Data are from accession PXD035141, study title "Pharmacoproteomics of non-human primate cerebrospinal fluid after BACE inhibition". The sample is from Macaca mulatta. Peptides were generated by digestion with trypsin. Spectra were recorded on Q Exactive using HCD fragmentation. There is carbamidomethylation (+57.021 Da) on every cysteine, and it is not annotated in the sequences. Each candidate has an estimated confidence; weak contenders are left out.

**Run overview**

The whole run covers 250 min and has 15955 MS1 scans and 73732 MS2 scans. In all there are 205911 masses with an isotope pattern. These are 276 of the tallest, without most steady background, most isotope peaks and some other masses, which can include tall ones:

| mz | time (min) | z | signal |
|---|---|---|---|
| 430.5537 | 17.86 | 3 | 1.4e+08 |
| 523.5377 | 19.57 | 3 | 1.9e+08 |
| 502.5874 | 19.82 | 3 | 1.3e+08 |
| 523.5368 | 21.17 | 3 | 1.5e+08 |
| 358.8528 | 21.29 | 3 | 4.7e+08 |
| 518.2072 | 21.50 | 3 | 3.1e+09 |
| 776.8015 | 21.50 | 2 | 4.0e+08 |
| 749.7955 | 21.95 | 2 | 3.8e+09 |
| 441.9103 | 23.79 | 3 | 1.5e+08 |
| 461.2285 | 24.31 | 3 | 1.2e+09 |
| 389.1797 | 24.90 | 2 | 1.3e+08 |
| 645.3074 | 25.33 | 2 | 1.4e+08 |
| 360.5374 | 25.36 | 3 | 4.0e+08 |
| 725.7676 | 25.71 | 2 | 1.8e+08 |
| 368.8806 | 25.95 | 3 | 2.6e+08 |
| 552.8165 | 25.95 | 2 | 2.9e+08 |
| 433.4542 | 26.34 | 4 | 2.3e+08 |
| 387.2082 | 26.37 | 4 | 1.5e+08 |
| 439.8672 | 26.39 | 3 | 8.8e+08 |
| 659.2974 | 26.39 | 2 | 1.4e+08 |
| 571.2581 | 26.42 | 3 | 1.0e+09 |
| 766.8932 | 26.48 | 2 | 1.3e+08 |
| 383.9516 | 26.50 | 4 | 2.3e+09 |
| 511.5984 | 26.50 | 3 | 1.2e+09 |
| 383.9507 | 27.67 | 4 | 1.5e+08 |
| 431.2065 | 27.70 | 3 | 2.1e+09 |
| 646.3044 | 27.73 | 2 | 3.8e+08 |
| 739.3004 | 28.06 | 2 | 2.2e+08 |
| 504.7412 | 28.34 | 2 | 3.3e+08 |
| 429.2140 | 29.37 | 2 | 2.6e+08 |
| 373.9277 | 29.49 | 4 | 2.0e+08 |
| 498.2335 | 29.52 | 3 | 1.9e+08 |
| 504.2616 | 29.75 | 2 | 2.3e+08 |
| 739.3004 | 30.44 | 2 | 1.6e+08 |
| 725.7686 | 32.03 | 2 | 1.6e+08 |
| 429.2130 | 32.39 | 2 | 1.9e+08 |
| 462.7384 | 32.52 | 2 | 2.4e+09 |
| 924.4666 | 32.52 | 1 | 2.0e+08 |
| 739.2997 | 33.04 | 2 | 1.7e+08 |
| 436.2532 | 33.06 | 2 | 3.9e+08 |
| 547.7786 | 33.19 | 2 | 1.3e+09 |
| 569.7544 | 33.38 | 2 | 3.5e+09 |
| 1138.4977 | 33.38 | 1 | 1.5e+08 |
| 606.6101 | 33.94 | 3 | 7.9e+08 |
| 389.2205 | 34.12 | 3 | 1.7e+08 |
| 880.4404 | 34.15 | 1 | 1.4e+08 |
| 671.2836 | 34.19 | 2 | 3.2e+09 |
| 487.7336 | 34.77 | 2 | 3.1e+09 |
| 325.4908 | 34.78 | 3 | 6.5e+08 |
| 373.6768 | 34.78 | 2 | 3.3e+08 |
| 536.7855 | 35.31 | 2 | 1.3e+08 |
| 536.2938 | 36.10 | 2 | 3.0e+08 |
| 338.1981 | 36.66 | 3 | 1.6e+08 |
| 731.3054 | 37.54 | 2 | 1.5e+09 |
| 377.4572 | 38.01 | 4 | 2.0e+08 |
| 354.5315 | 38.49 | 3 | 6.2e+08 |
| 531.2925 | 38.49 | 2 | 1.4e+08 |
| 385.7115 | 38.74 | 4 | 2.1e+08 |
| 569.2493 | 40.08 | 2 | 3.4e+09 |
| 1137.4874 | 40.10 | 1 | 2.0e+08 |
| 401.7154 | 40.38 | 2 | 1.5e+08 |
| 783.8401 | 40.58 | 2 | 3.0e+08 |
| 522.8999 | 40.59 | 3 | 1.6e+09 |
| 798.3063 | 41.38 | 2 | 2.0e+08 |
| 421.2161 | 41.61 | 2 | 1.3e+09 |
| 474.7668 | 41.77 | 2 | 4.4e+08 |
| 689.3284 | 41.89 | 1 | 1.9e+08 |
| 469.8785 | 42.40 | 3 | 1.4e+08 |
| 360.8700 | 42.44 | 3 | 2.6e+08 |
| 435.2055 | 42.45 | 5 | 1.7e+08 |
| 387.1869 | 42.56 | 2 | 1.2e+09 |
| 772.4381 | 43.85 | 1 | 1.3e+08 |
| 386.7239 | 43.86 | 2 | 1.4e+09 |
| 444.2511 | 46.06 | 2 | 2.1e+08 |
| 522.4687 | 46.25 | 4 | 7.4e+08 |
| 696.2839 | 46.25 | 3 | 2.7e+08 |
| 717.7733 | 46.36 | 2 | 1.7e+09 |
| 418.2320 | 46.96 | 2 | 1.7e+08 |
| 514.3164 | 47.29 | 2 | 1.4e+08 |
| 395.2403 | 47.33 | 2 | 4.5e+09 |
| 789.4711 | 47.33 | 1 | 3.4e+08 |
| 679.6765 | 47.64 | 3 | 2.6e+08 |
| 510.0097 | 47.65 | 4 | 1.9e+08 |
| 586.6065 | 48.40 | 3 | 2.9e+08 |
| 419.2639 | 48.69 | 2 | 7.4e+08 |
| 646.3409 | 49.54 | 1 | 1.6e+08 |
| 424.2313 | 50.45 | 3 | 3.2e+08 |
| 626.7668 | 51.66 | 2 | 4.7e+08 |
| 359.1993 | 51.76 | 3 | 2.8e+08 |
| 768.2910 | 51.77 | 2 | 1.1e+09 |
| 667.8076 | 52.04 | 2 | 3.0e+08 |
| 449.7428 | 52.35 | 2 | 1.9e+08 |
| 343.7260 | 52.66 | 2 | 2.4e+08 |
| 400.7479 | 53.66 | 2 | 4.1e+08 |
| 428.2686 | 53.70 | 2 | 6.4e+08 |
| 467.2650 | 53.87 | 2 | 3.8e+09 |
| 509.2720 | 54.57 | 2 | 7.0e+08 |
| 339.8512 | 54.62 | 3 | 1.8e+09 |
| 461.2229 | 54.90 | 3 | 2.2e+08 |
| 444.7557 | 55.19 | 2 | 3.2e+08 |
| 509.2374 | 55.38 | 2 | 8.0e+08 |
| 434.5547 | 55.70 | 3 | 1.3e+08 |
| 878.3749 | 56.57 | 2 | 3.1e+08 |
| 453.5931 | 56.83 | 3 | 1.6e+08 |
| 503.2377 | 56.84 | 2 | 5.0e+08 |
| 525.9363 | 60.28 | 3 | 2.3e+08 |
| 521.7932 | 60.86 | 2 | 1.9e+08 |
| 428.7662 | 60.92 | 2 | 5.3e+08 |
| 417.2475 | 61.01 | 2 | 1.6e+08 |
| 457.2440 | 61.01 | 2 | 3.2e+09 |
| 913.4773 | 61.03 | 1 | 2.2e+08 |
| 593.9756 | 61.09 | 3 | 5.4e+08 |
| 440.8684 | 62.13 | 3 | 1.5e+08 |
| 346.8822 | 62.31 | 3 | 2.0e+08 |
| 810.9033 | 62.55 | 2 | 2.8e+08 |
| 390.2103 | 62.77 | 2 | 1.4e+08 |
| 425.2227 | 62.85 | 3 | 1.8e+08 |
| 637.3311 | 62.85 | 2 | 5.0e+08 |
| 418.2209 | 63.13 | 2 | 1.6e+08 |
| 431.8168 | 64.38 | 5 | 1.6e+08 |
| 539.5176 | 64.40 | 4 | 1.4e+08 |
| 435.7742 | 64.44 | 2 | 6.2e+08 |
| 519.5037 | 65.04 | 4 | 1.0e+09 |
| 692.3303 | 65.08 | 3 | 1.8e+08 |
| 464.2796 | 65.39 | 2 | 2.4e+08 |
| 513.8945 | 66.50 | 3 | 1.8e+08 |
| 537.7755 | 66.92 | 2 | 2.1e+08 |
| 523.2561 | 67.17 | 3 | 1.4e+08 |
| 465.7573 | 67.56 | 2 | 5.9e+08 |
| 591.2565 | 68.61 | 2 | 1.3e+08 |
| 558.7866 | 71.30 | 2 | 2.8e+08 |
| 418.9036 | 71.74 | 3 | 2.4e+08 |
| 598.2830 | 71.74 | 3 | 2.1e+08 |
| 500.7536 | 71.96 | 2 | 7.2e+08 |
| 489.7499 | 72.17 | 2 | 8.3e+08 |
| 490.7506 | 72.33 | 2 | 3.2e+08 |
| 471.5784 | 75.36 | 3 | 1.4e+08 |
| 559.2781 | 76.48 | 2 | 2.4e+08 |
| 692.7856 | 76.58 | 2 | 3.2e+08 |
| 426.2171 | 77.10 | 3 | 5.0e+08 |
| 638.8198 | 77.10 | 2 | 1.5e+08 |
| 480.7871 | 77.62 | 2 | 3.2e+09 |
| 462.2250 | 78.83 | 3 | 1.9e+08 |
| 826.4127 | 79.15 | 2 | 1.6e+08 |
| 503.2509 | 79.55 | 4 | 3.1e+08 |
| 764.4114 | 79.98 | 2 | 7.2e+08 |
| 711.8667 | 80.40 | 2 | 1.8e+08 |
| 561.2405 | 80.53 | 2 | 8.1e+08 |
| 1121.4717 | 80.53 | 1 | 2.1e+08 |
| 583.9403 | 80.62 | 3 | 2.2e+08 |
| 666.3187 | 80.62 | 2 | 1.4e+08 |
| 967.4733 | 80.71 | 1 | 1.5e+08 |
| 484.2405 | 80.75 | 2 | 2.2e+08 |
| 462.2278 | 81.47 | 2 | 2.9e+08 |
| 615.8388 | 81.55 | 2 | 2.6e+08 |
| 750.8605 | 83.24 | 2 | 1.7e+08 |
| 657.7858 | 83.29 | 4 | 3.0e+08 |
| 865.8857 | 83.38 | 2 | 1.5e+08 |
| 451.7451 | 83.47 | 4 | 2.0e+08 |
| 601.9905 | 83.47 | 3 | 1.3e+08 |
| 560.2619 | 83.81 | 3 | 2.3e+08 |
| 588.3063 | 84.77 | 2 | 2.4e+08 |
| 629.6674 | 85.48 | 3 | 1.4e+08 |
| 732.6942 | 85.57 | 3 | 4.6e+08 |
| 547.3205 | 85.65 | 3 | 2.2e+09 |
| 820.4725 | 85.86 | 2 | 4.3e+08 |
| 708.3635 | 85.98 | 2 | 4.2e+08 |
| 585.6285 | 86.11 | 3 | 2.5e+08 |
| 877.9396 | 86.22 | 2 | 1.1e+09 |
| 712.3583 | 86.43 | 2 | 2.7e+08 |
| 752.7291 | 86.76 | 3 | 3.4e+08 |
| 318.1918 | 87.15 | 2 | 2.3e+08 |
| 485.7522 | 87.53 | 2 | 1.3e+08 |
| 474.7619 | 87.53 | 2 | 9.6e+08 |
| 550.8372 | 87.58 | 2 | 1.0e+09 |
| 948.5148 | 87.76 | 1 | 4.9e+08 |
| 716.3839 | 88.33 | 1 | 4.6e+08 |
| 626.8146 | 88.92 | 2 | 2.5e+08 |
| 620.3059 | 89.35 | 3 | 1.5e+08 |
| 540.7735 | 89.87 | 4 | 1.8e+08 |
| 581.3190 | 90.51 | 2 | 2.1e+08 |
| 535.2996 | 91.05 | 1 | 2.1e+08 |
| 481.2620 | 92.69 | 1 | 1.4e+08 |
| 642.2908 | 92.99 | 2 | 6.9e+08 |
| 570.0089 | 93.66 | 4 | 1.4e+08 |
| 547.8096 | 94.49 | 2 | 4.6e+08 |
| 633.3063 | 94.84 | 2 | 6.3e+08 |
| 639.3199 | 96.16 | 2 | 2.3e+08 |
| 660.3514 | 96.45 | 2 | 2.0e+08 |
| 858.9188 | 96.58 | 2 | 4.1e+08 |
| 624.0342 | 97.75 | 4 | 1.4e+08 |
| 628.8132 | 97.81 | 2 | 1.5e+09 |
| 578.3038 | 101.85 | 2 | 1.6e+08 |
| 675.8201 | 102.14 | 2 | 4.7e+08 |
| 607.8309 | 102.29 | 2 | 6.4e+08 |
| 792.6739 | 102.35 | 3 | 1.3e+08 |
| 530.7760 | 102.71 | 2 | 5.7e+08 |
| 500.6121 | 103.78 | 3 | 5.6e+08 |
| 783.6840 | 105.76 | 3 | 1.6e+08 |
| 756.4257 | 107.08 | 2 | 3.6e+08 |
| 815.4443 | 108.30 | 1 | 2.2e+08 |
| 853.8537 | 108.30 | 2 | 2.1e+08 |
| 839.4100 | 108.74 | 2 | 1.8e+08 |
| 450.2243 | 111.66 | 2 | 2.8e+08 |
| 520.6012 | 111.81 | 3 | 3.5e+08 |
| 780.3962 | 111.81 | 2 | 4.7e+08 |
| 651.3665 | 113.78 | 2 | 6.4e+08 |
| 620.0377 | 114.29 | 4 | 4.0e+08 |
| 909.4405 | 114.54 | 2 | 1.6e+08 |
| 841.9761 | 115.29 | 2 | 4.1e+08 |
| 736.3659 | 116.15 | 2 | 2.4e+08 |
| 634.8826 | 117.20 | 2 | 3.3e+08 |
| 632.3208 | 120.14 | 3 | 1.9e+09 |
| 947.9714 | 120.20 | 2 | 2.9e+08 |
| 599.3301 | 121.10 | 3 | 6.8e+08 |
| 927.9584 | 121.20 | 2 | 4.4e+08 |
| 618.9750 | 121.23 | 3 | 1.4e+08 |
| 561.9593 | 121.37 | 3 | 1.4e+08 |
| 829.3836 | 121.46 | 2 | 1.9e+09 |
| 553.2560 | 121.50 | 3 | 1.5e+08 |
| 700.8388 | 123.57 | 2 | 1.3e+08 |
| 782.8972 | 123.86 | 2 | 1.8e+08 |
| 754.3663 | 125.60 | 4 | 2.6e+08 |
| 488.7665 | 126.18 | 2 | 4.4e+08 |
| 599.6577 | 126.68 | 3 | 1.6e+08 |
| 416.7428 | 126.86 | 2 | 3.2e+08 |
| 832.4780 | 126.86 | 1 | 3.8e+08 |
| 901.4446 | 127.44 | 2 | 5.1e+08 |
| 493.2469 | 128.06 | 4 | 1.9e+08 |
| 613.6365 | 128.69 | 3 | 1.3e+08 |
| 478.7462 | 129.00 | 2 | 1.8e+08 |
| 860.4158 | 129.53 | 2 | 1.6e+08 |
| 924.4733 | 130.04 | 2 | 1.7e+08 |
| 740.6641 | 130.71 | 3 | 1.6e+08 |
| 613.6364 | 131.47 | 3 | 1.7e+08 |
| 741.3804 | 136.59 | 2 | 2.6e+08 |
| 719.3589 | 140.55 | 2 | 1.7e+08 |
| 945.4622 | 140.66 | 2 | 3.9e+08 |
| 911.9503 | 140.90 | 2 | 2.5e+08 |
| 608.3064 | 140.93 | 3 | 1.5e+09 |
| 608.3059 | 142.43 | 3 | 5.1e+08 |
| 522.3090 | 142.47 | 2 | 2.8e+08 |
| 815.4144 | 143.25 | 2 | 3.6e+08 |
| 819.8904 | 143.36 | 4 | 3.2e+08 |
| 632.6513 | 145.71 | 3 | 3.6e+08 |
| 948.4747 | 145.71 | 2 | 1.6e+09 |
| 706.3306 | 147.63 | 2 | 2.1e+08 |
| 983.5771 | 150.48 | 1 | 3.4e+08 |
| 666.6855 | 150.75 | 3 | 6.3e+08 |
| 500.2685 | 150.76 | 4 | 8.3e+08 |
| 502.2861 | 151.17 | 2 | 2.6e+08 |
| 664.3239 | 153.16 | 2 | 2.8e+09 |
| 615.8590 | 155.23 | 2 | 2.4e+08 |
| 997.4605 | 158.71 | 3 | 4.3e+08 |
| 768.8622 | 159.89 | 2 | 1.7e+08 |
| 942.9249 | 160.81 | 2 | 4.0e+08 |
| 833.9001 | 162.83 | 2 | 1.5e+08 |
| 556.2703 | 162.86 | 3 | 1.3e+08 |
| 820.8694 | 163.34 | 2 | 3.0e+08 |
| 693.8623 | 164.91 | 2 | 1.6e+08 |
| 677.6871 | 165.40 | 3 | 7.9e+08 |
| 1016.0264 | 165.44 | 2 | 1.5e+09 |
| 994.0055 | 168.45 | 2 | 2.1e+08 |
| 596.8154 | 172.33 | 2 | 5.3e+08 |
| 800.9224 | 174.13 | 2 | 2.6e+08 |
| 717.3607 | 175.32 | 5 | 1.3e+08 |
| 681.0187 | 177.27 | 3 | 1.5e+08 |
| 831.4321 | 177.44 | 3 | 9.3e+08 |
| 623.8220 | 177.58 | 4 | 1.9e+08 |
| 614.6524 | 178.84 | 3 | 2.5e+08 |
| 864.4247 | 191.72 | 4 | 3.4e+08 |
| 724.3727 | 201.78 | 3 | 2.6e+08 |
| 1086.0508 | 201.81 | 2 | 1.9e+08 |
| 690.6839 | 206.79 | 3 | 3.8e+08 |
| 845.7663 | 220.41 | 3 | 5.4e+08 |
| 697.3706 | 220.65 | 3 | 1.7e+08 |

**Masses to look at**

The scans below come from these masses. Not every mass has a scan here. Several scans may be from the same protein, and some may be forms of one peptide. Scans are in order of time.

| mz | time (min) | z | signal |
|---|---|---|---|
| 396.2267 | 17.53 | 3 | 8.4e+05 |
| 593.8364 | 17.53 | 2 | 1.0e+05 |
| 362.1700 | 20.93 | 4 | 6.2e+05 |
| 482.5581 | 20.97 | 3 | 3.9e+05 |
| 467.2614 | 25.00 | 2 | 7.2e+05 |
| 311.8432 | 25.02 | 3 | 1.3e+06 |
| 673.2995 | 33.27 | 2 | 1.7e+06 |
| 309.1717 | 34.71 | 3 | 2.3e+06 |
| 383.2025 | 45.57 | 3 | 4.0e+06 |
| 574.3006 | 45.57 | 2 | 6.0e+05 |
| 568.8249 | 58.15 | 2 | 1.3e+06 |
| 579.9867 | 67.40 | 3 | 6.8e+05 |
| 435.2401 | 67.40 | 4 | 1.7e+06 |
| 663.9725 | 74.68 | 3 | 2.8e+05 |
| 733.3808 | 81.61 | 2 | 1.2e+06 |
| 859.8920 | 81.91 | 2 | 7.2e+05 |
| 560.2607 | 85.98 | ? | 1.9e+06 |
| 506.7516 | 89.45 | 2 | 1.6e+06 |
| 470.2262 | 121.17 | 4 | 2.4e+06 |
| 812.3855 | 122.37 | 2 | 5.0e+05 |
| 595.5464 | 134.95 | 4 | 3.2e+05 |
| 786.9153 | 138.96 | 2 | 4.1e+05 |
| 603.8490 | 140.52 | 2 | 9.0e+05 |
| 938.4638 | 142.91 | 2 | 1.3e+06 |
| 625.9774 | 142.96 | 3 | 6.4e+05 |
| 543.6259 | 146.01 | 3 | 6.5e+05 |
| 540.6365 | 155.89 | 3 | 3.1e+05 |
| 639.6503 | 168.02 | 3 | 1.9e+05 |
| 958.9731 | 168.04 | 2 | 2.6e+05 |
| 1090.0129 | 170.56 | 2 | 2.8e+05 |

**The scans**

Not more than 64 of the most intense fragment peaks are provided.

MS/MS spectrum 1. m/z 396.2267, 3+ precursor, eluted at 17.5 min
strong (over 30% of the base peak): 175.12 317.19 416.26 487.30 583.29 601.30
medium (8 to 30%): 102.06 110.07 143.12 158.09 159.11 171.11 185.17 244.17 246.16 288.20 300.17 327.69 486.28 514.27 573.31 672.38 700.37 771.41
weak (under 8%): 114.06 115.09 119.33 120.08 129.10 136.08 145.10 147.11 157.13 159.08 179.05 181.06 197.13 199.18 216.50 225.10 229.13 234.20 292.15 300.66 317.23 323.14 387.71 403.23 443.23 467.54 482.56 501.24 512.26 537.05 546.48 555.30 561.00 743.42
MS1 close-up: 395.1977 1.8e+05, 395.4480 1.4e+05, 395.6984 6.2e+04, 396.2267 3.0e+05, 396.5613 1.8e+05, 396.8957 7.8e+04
Suggested sequence: ARGTGASVAVAAR, probability 99%
Peak labels: 143.12 (internal VA-28), 158.09 (y(1)-17), 159.08 (internal GT), 171.11 (internal VA), 175.12 (y(1)), 229.13 (y(2)-17), 246.16 (y(2)), 292.15 (b(7)-18^2), 300.17 (y(3)-17), 317.19 (y(3)), 416.26 (y(4)), 443.23 (b(5)), 486.28 (a(6)), 487.30 (y(5)), 514.27 (b(6)), 573.31 (a(7)), 583.29 (b(7)-18), 601.30 (b(7)), 672.38 (a(8)), 700.37 (b(8)), 771.41 (b(9))

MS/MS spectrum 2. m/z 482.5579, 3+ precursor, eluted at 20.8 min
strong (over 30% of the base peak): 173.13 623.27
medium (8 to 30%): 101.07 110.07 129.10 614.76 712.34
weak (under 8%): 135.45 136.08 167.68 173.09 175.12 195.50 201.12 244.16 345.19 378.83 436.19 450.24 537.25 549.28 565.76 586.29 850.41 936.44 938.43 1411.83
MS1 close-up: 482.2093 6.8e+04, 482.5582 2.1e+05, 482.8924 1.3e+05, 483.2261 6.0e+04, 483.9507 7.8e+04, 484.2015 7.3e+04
Suggested sequence: TVDGHSHYLTCR, probability 99%
Peak labels: 110.07 (imm(H)), 136.08 (imm(Y)), 173.13 (a(2)), 175.12 (y(1)), 201.12 (b(2)), 436.19 (y(3)), 537.25 (y(8)^2), 549.28 (y(4)), 565.76 (y(9)^2), 614.76 (y(10)-17^2), 623.27 (y(10)^2), 712.34 (y(5)), 936.44 (y(7))

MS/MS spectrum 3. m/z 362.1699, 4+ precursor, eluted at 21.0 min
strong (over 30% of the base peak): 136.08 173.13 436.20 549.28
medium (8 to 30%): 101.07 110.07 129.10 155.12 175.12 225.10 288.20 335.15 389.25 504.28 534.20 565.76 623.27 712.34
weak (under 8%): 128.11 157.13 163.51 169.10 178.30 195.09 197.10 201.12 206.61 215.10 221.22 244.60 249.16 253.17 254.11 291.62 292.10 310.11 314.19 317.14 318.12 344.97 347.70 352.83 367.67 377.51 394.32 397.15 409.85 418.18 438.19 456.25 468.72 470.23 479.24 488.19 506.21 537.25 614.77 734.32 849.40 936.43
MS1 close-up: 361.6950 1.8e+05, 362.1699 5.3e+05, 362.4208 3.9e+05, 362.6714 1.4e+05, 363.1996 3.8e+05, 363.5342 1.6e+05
The same neutral mass as scan 2, in a different charge state and at about the same time. The peaks in common include that scan's y(1), y(3), y(4), y(5), y(7), y(8)^2, y(9)^2 and y(10)^2.
Suggested sequence: TVDGHSHYLTCR, probability 99%
Peak labels: 110.07 (imm(H)), 136.08 (imm(Y)), 173.13 (a(2)), 175.12 (y(1)), 195.09 (internal GH), 197.10 (internal HS-28), 201.12 (b(2)), 215.10 (internal VD), 225.10 (internal HS), 310.11 (internal DGH), 317.14 (y(2)-18), 318.12 (y(2)-17), 335.15 (y(2)), 367.67 (b(7)^2), 377.51 (y(9)^3), 397.15 (internal DGHS), 418.18 (y(3)-18), 436.20 (y(3)), 468.72 (y(7)^2), 537.25 (y(8)^2), 549.28 (y(4)), 565.76 (y(9)^2), 623.27 (y(10)^2), 712.34 (y(5)), 734.32 (b(7)), 849.40 (y(6)), 936.43 (y(7))

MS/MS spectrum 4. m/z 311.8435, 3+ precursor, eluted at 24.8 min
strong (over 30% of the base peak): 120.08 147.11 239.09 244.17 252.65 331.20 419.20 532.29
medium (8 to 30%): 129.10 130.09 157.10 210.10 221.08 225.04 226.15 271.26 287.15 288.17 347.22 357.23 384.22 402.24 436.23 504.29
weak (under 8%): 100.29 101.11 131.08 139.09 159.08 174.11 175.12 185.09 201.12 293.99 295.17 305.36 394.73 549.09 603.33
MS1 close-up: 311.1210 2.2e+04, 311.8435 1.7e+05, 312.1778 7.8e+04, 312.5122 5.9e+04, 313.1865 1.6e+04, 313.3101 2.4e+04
Suggested sequence: FRDIASPK, probability 99%
Peak labels: 101.11 (imm(K)), 120.08 (imm(F)), 129.10 (y(1)-18), 130.09 (y(1)-17), 131.08 (internal AS-28), 147.11 (y(1)), 157.10 (y(3)-18^2), 159.08 (internal AS), 185.09 (internal SP), 210.10 (b(3)^2), 226.15 (y(2)-18), 244.17 (y(2)), 287.15 (b(2)-17), 331.20 (y(3)), 384.22 (y(4)-18), 402.24 (y(4)), 419.20 (b(3)), 504.29 (a(4)), 532.29 (b(4)), 603.33 (b(5))

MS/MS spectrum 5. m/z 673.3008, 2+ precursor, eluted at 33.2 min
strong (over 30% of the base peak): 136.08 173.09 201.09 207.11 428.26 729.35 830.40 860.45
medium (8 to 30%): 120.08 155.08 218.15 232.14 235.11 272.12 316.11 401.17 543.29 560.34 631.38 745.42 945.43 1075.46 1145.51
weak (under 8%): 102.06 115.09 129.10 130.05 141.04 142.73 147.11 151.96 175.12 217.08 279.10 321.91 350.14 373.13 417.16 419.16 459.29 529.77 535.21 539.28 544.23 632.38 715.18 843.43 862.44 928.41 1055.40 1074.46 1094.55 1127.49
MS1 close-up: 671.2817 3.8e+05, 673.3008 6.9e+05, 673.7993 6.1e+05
Suggested sequence: AEAEDTGEDPVGR, probability 90%
Peak labels: 102.06 (imm(E)), 173.09 (a(2)), 175.12 (y(1)), 201.09 (b(2)), 217.08 (internal DT), 232.14 (y(2)), 272.12 (b(3)), 316.11 (internal AED), 401.17 (b(4)), 417.16 (internal AEDT), 428.26 (y(4)), 543.29 (y(5)), 729.35 (y(7)), 830.40 (y(8)), 945.43 (y(9)), 1074.46 (y(10)), 1127.49 (y(11)-18), 1145.51 (y(11))

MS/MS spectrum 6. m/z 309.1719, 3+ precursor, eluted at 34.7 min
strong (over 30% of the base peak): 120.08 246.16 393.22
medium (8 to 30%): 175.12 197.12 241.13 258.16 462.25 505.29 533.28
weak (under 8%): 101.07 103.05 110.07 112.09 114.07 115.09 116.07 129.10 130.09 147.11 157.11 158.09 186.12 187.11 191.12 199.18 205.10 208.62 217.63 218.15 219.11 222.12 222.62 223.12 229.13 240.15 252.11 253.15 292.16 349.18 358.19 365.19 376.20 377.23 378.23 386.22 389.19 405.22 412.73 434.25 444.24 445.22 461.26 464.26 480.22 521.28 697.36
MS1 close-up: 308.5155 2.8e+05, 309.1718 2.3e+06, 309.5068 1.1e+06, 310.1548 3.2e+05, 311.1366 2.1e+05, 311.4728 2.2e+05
Suggested sequence: TRFGAFAR, probability 99%
Peak labels: 112.09 (imm(R-17)), 120.08 (imm(F)), 157.11 (y(1)-18), 158.09 (y(1)-17), 175.12 (y(1)), 191.12 (internal AF-28), 197.12 (y(3)^2), 205.10 (internal FG), 219.11 (internal AF), 222.62 (b(4)-18^2), 229.13 (y(2)-17), 240.15 (b(2)-18), 241.13 (b(2)-17), 246.16 (y(2)), 258.16 (b(2)), 376.20 (b(7)^2), 377.23 (a(3)), 393.22 (y(3)), 405.22 (b(3)), 412.73 (y(7)^2), 434.25 (a(4)), 444.24 (b(4)-18), 445.22 (b(4)-17), 462.25 (b(4)), 464.26 (y(4)), 505.29 (a(5)), 521.28 (y(5)), 533.28 (b(5))

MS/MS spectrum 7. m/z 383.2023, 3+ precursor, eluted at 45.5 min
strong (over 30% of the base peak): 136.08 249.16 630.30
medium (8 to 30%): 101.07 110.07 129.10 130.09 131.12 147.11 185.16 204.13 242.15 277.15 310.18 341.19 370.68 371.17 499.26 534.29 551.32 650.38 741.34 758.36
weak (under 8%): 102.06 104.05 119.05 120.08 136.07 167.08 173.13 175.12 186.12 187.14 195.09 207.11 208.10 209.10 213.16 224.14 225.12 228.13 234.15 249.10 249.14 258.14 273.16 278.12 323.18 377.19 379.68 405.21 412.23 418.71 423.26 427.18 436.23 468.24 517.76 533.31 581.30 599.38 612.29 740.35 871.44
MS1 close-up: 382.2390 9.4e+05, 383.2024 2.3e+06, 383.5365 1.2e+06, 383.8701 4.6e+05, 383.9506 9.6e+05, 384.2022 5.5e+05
Suggested sequence: LYLQMSAHGK, probability 99%
Peak labels: 101.07 (imm(Q)), 104.05 (imm(M)), 110.07 (imm(H)), 129.10 (y(1)-18), 130.09 (y(1)-17), 136.08 (imm(Y)), 147.11 (y(1)), 186.12 (y(2)-18), 195.09 (internal HG), 204.13 (y(2)), 209.10 (internal AH), 242.15 (internal LQ), 249.16 (a(2)), 277.15 (b(2)), 323.18 (y(3)-18), 341.19 (y(3)), 370.68 (y(7)-18^2), 371.17 (y(7)-17^2), 379.68 (y(7)^2), 405.21 (internal YLQ), 412.23 (y(4)), 427.18 (internal MSAH), 436.23 (y(8)^2), 499.26 (y(5)), 517.76 (y(9)^2), 612.29 (y(6)-18), 630.30 (y(6)), 740.35 (y(7)-18), 741.34 (y(7)-17), 758.36 (y(7)), 871.44 (y(8))

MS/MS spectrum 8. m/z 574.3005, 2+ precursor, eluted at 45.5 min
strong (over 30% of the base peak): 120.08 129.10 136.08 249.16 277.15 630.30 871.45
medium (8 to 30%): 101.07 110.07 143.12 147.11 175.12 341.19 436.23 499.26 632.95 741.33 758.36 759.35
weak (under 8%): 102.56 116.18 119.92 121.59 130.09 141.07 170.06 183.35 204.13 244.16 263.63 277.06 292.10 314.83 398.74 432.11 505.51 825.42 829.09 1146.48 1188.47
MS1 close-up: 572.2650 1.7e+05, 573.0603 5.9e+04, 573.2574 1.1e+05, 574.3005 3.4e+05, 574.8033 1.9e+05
Same neutral mass as scan 7, in a different charge state and at about the same time. The peaks in common include that scan's y(1), y(2), y(3), y(5), y(6), y(7), y(8) and y(8)^2.
Suggested sequence: LYLQMSAHGK, probability 99%
Peak labels: 101.07 (imm(Q)), 110.07 (imm(H)), 129.10 (y(1)-18), 130.09 (y(1)-17), 136.08 (imm(Y)), 147.11 (y(1)), 204.13 (y(2)), 249.16 (a(2)), 277.15 (b(2)), 341.19 (y(3)), 436.23 (y(8)^2), 499.26 (y(5)), 630.30 (y(6)), 741.33 (y(7)-17), 758.36 (y(7)), 871.45 (y(8))

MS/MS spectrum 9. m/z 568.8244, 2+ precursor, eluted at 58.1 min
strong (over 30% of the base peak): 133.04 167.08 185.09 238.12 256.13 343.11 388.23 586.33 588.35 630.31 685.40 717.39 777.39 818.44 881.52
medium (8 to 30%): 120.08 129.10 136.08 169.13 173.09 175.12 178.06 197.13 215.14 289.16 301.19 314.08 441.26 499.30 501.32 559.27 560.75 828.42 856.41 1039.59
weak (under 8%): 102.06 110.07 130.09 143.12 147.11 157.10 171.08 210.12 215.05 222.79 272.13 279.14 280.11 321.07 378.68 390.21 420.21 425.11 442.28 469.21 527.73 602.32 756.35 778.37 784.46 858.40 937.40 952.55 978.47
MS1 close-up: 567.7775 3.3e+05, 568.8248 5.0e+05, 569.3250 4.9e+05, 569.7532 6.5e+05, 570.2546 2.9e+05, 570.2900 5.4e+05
Suggested sequence: PSAPVVSGPAVR, probability 90%
Peak labels: 157.10 (a(2)), 167.08 (b(2)-18), 175.12 (y(1)), 185.09 (b(2)), 238.12 (b(3)-18), 256.13 (b(3)), 441.26 (y(9)^2), 442.28 (y(4)), 499.30 (y(5)), 586.33 (y(6)), 685.40 (y(7)), 784.46 (y(8)), 881.52 (y(9)), 952.55 (y(10)), 1039.59 (y(11))
Probable second peptide in the scan: CCTESLVNR, 2+, precursor 569.75. Ions: 289.16 (y(2)), 321.07 (b(2)), 388.23 (y(3)), 501.32 (y(4)), 588.35 (y(5)), 717.39 (y(6)), 818.44 (y(7)), 978.47 (y(8))

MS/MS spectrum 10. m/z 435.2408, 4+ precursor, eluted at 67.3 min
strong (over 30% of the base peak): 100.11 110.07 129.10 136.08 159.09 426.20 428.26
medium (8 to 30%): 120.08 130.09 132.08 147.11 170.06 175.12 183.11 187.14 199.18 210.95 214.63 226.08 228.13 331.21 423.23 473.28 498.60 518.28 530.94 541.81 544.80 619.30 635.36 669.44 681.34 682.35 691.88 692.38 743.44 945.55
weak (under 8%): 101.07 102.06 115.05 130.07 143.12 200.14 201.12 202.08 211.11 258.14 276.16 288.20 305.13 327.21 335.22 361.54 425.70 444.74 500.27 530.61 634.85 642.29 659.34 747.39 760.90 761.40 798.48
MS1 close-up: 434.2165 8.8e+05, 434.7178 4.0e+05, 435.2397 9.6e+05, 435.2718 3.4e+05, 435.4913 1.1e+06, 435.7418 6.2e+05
Suggested sequence: LNQNSVHFELKPGVR, probability 99%
Peak labels: 101.07 (imm(Q)), 102.06 (imm(E)), 110.07 (imm(H)), 120.08 (imm(F)), 175.12 (y(1)), 200.14 (a(2)), 211.11 (b(2)-17), 214.63 (y(4)^2), 228.13 (b(2)), 331.21 (y(3)), 335.22 (y(6)^2), 361.54 (y(9)^3), 428.26 (y(4)), 473.28 (y(8)^2), 541.81 (y(9)^2), 634.85 (y(11)^2), 635.36 (y(11)^2 13C), 669.44 (y(6)), 691.88 (y(12)^2), 692.38 (y(12)^2 13C), 747.39 (y(13)-17^2), 798.48 (y(7)), 945.55 (y(8))

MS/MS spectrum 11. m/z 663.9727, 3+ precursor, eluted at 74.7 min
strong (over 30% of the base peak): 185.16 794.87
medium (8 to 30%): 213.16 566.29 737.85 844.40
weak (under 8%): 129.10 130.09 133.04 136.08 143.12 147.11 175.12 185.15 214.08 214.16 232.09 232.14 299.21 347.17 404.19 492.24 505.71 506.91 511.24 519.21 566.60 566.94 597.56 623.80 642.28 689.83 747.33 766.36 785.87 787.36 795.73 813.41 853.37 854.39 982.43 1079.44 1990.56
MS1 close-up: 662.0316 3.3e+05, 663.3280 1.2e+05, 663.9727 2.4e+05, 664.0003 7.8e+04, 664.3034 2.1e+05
Suggested sequence: DRQGNAIGVTACDIDGDGR, probability 90%
Peak labels: 133.04 (imm(C(cam))), 175.12 (y(1)), 232.14 (y(2)), 347.17 (y(3)), 404.19 (y(4)), 519.21 (y(5)), 642.28 (b(6)), 747.33 (y(7)), 1079.44 (y(10))

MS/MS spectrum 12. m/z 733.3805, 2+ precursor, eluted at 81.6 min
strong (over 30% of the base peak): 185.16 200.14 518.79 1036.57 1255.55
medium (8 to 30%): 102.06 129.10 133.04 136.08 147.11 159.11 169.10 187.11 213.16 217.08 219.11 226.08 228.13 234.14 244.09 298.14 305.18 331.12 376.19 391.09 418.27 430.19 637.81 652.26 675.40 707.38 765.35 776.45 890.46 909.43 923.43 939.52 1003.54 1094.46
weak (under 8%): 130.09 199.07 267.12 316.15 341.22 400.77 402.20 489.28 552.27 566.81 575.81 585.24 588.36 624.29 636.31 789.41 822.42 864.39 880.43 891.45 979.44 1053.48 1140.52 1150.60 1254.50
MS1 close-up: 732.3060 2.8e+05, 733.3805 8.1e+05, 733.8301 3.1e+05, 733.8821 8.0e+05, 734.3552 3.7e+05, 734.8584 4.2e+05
Suggested sequence: VSENPYTSGIIASK, probability 99%
Peak labels: 102.06 (imm(E)), 129.10 (y(1)-18), 130.09 (y(1)-17), 136.08 (imm(Y)), 147.11 (y(1)), 159.11 (a(2)), 169.10 (b(2)-18), 187.11 (b(2)), 199.07 (internal SE-18), 217.08 (internal SE), 226.08 (internal EN-18), 234.14 (y(2)), 244.09 (internal EN), 298.14 (b(3)-18), 305.18 (y(3)), 316.15 (b(3)), 331.12 (internal SEN), 402.20 (a(4)), 418.27 (y(4)), 430.19 (b(4)), 518.79 (y(10)^2), 566.81 (y(11)-18^2), 575.81 (y(11)^2), 588.36 (y(6)), 675.40 (y(7)), 776.45 (y(8)), 939.52 (y(9)), 1036.57 (y(10)), 1150.60 (y(11))
Probable second peptide in the scan: VLCDDVICDETK, 2+, precursor 733.83. Ions: 213.16 (b(2)), 652.26 (y(5)), 765.35 (y(6)), 979.44 (y(8)), 1094.46 (y(9)), 1254.50 (y(10))

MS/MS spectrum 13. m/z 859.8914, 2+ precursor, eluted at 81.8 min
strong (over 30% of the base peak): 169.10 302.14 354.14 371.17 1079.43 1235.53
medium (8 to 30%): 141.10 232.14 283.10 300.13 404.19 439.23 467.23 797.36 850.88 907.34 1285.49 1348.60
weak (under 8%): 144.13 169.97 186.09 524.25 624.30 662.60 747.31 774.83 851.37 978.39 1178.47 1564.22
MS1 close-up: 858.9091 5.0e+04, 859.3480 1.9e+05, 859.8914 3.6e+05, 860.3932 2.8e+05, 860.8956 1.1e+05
Against scan 11, this peptide measures about 271.13 Da lighter. Recurring here: that scan's y(2), y(4), y(7) and y(10). Shifted by that mass: that scan's b(6) to 371.17 (b(4) here).
Suggested sequence: QGNAIGVTACDIDGDGR, probability 99%
Peak labels: 186.09 (b(2)), 232.14 (y(2)), 283.10 (b(3)-17), 300.13 (b(3)), 354.14 (b(4)-17), 371.17 (b(4)), 404.19 (y(4)), 467.23 (b(5)-17), 524.25 (b(6)-17), 747.31 (y(7)), 850.88 (precursor-18^2), 851.37 (precursor-17^2), 978.39 (y(9)), 1079.43 (y(10)), 1235.53 (y(12)), 1348.60 (y(13))

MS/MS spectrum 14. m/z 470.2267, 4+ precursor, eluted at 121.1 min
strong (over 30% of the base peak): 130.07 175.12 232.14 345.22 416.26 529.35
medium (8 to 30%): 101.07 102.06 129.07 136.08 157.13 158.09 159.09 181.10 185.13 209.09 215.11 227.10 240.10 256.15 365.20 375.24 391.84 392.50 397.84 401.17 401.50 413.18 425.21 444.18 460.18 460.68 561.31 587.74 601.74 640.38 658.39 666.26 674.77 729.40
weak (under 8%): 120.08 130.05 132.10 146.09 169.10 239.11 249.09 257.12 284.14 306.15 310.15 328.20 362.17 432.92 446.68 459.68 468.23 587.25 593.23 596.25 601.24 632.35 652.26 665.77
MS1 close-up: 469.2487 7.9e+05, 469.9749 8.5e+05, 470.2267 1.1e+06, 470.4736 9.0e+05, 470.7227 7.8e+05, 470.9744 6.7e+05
Suggested sequence: no reliable match

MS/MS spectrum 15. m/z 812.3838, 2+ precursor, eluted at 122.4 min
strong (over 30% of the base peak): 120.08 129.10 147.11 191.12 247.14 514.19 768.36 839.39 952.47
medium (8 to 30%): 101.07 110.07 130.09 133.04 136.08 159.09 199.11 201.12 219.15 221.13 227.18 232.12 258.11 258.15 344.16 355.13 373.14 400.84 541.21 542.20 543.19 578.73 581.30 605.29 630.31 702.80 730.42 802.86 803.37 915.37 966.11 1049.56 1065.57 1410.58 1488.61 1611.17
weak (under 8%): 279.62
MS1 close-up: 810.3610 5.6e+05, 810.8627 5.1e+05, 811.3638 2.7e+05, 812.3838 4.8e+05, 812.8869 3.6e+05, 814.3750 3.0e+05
Suggested sequence: QEDWILAYSQDQK, probability 99%
Peak labels: 101.07 (a(1)), 129.10 (y(1)-18), 130.09 (y(1)-17), 136.08 (imm(Y)), 147.11 (y(1)), 159.09 (imm(W)), 227.18 (internal IL), 258.11 (b(2)), 258.15 (y(2)-17), 355.13 (b(3)-18), 373.14 (b(3)), 541.21 (b(4)-18), 542.20 (b(4)-17), 605.29 (y(5)), 768.36 (y(6)), 803.37 (precursor-18^2), 839.39 (y(7)), 952.47 (y(8)), 1065.57 (y(9))

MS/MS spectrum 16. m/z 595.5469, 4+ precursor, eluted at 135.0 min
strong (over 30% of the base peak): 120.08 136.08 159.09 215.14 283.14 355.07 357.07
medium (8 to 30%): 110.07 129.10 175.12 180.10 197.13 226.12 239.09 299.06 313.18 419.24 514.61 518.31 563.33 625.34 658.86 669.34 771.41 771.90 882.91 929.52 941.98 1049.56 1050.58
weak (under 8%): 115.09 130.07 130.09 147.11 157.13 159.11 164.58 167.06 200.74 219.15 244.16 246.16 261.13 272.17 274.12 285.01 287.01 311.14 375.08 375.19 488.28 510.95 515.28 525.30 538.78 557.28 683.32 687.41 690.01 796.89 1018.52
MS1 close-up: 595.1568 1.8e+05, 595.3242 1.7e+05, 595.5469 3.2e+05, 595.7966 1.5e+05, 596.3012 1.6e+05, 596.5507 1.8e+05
Suggested sequence: FYWSVMGSNKEPDLVHLEAR at M+1, probability 90%
Peak labels: 110.07 (imm(H)), 120.08 (imm(F)), 136.08 (imm(Y)), 159.09 (imm(W)), 175.12 (y(1)), 246.16 (y(2)), 274.12 (internal WS), 283.14 (a(2)), 311.14 (b(2)), 313.18 (y(5)^2), 375.19 (y(3)), 488.28 (y(4)), 525.30 (y(9)^2), 625.34 (y(5)), 683.32 (b(5)), 690.01 (y(18)^3), 1049.56 (y(9))

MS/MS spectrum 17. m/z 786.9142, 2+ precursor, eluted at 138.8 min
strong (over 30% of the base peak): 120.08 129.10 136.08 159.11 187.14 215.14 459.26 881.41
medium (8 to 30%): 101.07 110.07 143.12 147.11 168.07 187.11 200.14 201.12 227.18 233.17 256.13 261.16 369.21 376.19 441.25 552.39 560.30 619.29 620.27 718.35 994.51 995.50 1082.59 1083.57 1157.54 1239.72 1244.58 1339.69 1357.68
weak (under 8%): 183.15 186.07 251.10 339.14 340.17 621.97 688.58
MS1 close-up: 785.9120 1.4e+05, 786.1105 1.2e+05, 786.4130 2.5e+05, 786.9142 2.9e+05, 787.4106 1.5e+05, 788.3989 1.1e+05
Suggested sequence: TILSYLYVCPTNK at M+1, probability 99%
Peak labels: 129.10 (y(1)-18), 136.08 (imm(Y)), 147.11 (y(1)), 187.14 (a(2)), 201.12 (internal LS), 215.14 (b(2)), 227.18 (internal IL), 251.10 (internal SY), 261.16 (y(2)), 441.25 (y(4)-18), 459.26 (y(4)), 619.29 (y(5)), 718.35 (y(6)), 881.41 (y(7)), 994.51 (y(8)), 1244.58 (y(10)), 1339.69 (y(11)-18), 1357.68 (y(11))

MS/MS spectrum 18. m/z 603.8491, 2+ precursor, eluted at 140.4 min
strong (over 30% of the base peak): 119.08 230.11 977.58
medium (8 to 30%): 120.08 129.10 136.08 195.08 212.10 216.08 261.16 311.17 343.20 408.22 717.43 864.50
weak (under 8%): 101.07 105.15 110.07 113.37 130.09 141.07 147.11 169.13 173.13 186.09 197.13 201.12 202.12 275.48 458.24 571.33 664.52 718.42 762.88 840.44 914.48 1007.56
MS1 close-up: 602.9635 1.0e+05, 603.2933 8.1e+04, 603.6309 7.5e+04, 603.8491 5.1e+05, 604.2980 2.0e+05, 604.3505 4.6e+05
Suggested sequence: TQIFLPVNFK, probability 99%
Peak labels: 101.07 (imm(Q)), 120.08 (imm(F)), 129.10 (y(1)-18), 130.09 (y(1)-17), 147.11 (y(1)), 169.13 (internal PV-28), 197.13 (internal PV), 202.12 (a(2)), 212.10 (b(2)-18), 230.11 (b(2)), 261.16 (internal IF), 311.17 (internal PVN), 343.20 (b(3)), 408.22 (y(3)), 458.24 (internal PVNF), 717.43 (y(6)), 864.50 (y(7)), 977.58 (y(8))

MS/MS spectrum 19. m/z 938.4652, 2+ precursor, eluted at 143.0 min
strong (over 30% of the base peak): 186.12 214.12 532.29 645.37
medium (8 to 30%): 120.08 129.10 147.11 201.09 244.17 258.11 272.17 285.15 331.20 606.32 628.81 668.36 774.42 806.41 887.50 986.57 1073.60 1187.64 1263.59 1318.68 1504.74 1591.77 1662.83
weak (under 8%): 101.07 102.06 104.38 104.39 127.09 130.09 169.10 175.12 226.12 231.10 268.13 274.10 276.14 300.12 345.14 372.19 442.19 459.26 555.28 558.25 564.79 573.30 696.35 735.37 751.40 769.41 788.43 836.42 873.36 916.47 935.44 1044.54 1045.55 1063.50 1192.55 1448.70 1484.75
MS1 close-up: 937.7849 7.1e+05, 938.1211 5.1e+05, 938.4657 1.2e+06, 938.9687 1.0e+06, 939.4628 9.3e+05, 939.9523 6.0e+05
Suggested sequence: NVASGEMNSVLEIPYPR, probability 99%
Peak labels: 102.06 (imm(E)), 175.12 (y(1)), 186.12 (a(2)), 214.12 (b(2)), 268.13 (b(3)-17), 272.17 (y(2)), 274.10 (internal SGE), 285.15 (b(3)), 345.14 (internal ASGE), 372.19 (b(4)), 532.29 (y(4)), 558.25 (b(6)), 645.37 (y(5)), 774.42 (y(6)), 887.50 (y(7)), 986.57 (y(8)), 1073.60 (y(9)), 1187.64 (y(10)), 1318.68 (y(11)), 1504.74 (y(13)), 1591.77 (y(14)), 1662.83 (y(15))

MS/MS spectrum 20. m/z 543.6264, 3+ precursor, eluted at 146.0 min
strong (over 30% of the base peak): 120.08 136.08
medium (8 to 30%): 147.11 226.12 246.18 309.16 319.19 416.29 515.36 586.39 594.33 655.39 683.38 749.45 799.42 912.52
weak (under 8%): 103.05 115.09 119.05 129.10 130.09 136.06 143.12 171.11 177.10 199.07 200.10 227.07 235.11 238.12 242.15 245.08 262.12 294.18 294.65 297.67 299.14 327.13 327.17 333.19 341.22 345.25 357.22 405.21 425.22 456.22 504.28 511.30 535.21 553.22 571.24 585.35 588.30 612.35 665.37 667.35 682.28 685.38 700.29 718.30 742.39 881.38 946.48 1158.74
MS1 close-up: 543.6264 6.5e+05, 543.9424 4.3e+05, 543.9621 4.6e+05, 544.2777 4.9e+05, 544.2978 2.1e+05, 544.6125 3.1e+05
Suggested sequence: RSLPGTAFGGFLMFK, probability 99%
Peak labels: 120.08 (imm(F)), 129.10 (y(1)-18), 130.09 (y(1)-17), 147.11 (y(1)), 262.12 (internal FGG), 294.18 (y(2)), 297.67 (b(6)-18^2), 327.17 (internal PGTA), 333.19 (b(7)-18^2), 357.22 (b(3)), 425.22 (y(3)), 511.30 (b(5)), 588.30 (y(11)^2), 594.33 (b(6)-18), 612.35 (b(6)), 655.39 (a(7)), 665.37 (b(7)-18), 683.38 (b(7)), 685.38 (y(5)), 742.39 (y(6)), 799.42 (y(7)), 946.48 (y(8))

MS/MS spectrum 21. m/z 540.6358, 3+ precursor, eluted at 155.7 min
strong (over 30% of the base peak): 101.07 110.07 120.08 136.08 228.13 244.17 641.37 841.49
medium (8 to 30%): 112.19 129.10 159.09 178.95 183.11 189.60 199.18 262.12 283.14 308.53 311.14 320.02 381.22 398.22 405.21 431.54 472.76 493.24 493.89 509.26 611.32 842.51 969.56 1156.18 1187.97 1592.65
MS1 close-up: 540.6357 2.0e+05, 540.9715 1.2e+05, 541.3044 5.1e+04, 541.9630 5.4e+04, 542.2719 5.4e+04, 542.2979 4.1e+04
Suggested sequence: LNFYIQSLLFHPK, probability 99%
Peak labels: 101.07 (imm(Q)), 110.07 (imm(H)), 120.08 (imm(F)), 129.10 (y(1)-18), 136.08 (imm(Y)), 228.13 (b(2)), 244.17 (y(2)), 262.12 (internal NF), 283.14 (internal FY-28), 311.14 (internal FY), 381.22 (y(3)), 398.22 (internal LFH), 405.21 (internal YIQ), 641.37 (y(5)), 841.49 (y(7)), 969.56 (y(8))

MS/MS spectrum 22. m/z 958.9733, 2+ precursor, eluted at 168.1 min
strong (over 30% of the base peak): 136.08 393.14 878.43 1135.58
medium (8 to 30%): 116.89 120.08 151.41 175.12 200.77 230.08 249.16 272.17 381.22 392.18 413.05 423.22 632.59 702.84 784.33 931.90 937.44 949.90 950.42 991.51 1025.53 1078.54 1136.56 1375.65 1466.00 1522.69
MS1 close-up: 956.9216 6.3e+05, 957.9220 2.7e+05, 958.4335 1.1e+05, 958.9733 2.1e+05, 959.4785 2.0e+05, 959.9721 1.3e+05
Suggested sequence: LYDYNLGSITESSLWR, probability 90%
Peak labels: 136.08 (imm(Y)), 175.12 (y(1)), 249.16 (a(2)), 392.18 (b(3)), 393.14 (internal DYN), 878.43 (y(7)), 991.51 (y(8)), 1078.54 (y(9)), 1135.58 (y(10))

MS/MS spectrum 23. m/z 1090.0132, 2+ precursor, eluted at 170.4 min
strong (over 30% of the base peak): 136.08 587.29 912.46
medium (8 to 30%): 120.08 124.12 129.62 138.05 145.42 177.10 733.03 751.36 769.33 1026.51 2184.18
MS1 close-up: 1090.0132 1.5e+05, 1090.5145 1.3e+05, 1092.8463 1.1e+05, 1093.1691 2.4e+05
Suggested sequence: LSFSPNLDDYNPDIPEWR at M+1, probability 60%
Peak labels: 120.08 (imm(F)), 136.08 (imm(Y)), 587.29 (y(4)), 912.46 (y(7)), 1026.51 (y(8))

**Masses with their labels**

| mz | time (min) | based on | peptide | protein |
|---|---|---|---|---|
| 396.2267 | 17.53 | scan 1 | ARGTGASVAVAAR | SORCS1 |
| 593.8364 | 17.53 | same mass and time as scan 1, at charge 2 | ARGTGASVAVAAR | SORCS1 |
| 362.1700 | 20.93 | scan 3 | TVDGHSHYLTCR | SORCS1 |
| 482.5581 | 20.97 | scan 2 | TVDGHSHYLTCR | SORCS1 |
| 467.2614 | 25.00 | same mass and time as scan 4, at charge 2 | FRDIASPK | CRTAC1 |
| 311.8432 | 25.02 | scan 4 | FRDIASPK | CRTAC1 |
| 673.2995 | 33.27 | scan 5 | AEAEDTGEDPVGR | MMRN2 |
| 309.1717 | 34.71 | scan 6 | TRFGAFAR | CRTAC1 |
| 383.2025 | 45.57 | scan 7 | LYLQMSAHGK | CRTAC1 |
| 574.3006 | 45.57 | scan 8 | LYLQMSAHGK | CRTAC1 |
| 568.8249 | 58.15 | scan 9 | PSAPVVSGPAVR | - |
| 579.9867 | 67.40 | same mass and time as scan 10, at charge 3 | LNQNSVHFELKPGVR | SORCS1 |
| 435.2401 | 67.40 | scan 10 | LNQNSVHFELKPGVR | SORCS1 |
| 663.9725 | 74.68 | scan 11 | DRQGNAIGVTACDIDGDGR | CRTAC1 |
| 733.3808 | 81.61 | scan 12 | VSENPYTSGIIASK | SORCS1 |
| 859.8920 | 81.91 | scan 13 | QGNAIGVTACDIDGDGR | CRTAC1 |
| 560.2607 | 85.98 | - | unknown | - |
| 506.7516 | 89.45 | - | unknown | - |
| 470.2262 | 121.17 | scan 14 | unknown | - |
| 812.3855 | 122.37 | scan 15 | QEDWILAYSQDQK | SORCS1 |
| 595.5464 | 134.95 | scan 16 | FYWSVMGSNKEPDLVHLEAR at M+1 | SORCS1 |
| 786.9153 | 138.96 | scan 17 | TILSYLYVCPTNK at M+1 | SORCS1 |
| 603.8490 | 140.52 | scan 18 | TQIFLPVNFK | ART3 |
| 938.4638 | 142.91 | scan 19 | NVASGEMNSVLEIPYPR | CRTAC1 |
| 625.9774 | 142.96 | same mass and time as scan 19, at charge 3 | NVASGEMNSVLEIPYPR | CRTAC1 |
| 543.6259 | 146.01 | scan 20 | RSLPGTAFGGFLMFK | MMRN2 |
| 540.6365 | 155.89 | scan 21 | LNFYIQSLLFHPK | SORCS1 |
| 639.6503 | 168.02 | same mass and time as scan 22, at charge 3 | LYDYNLGSITESSLWR | SORCS1 |
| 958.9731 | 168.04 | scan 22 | LYDYNLGSITESSLWR | SORCS1 |
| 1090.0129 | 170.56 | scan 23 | LSFSPNLDDYNPDIPEWR at M+1 (uncertain) | SORCS1, if the peptide is right |

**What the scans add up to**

- Scans 1, 2, 3, 10, 12, 15, 16, 17, 21 and 22: 9 peptides of VPS10 domain-containing receptor SorCS1 (SORCS1, F7A6D9). These scans cover residues 92-104, 194-209, 228-240, 270-295, 318-349, 531-544 and 1064-1078 of its 1168 residues. Scan 23 may belong here too.
- Scans 4, 6, 7, 8, 11, 13 and 19: 6 peptides of Cartilage acidic protein 1 (CRTAC1, F7F2K5). These scans cover residues 107-125, 317-326, 329-336, 450-457 and 514-530 of its 659 residues.
- Scans 5 and 20: 2 peptides of Multimerin-2 (MMRN2, F7H4X6). These scans cover residues 43-55 and 936-950 of its 951 residues.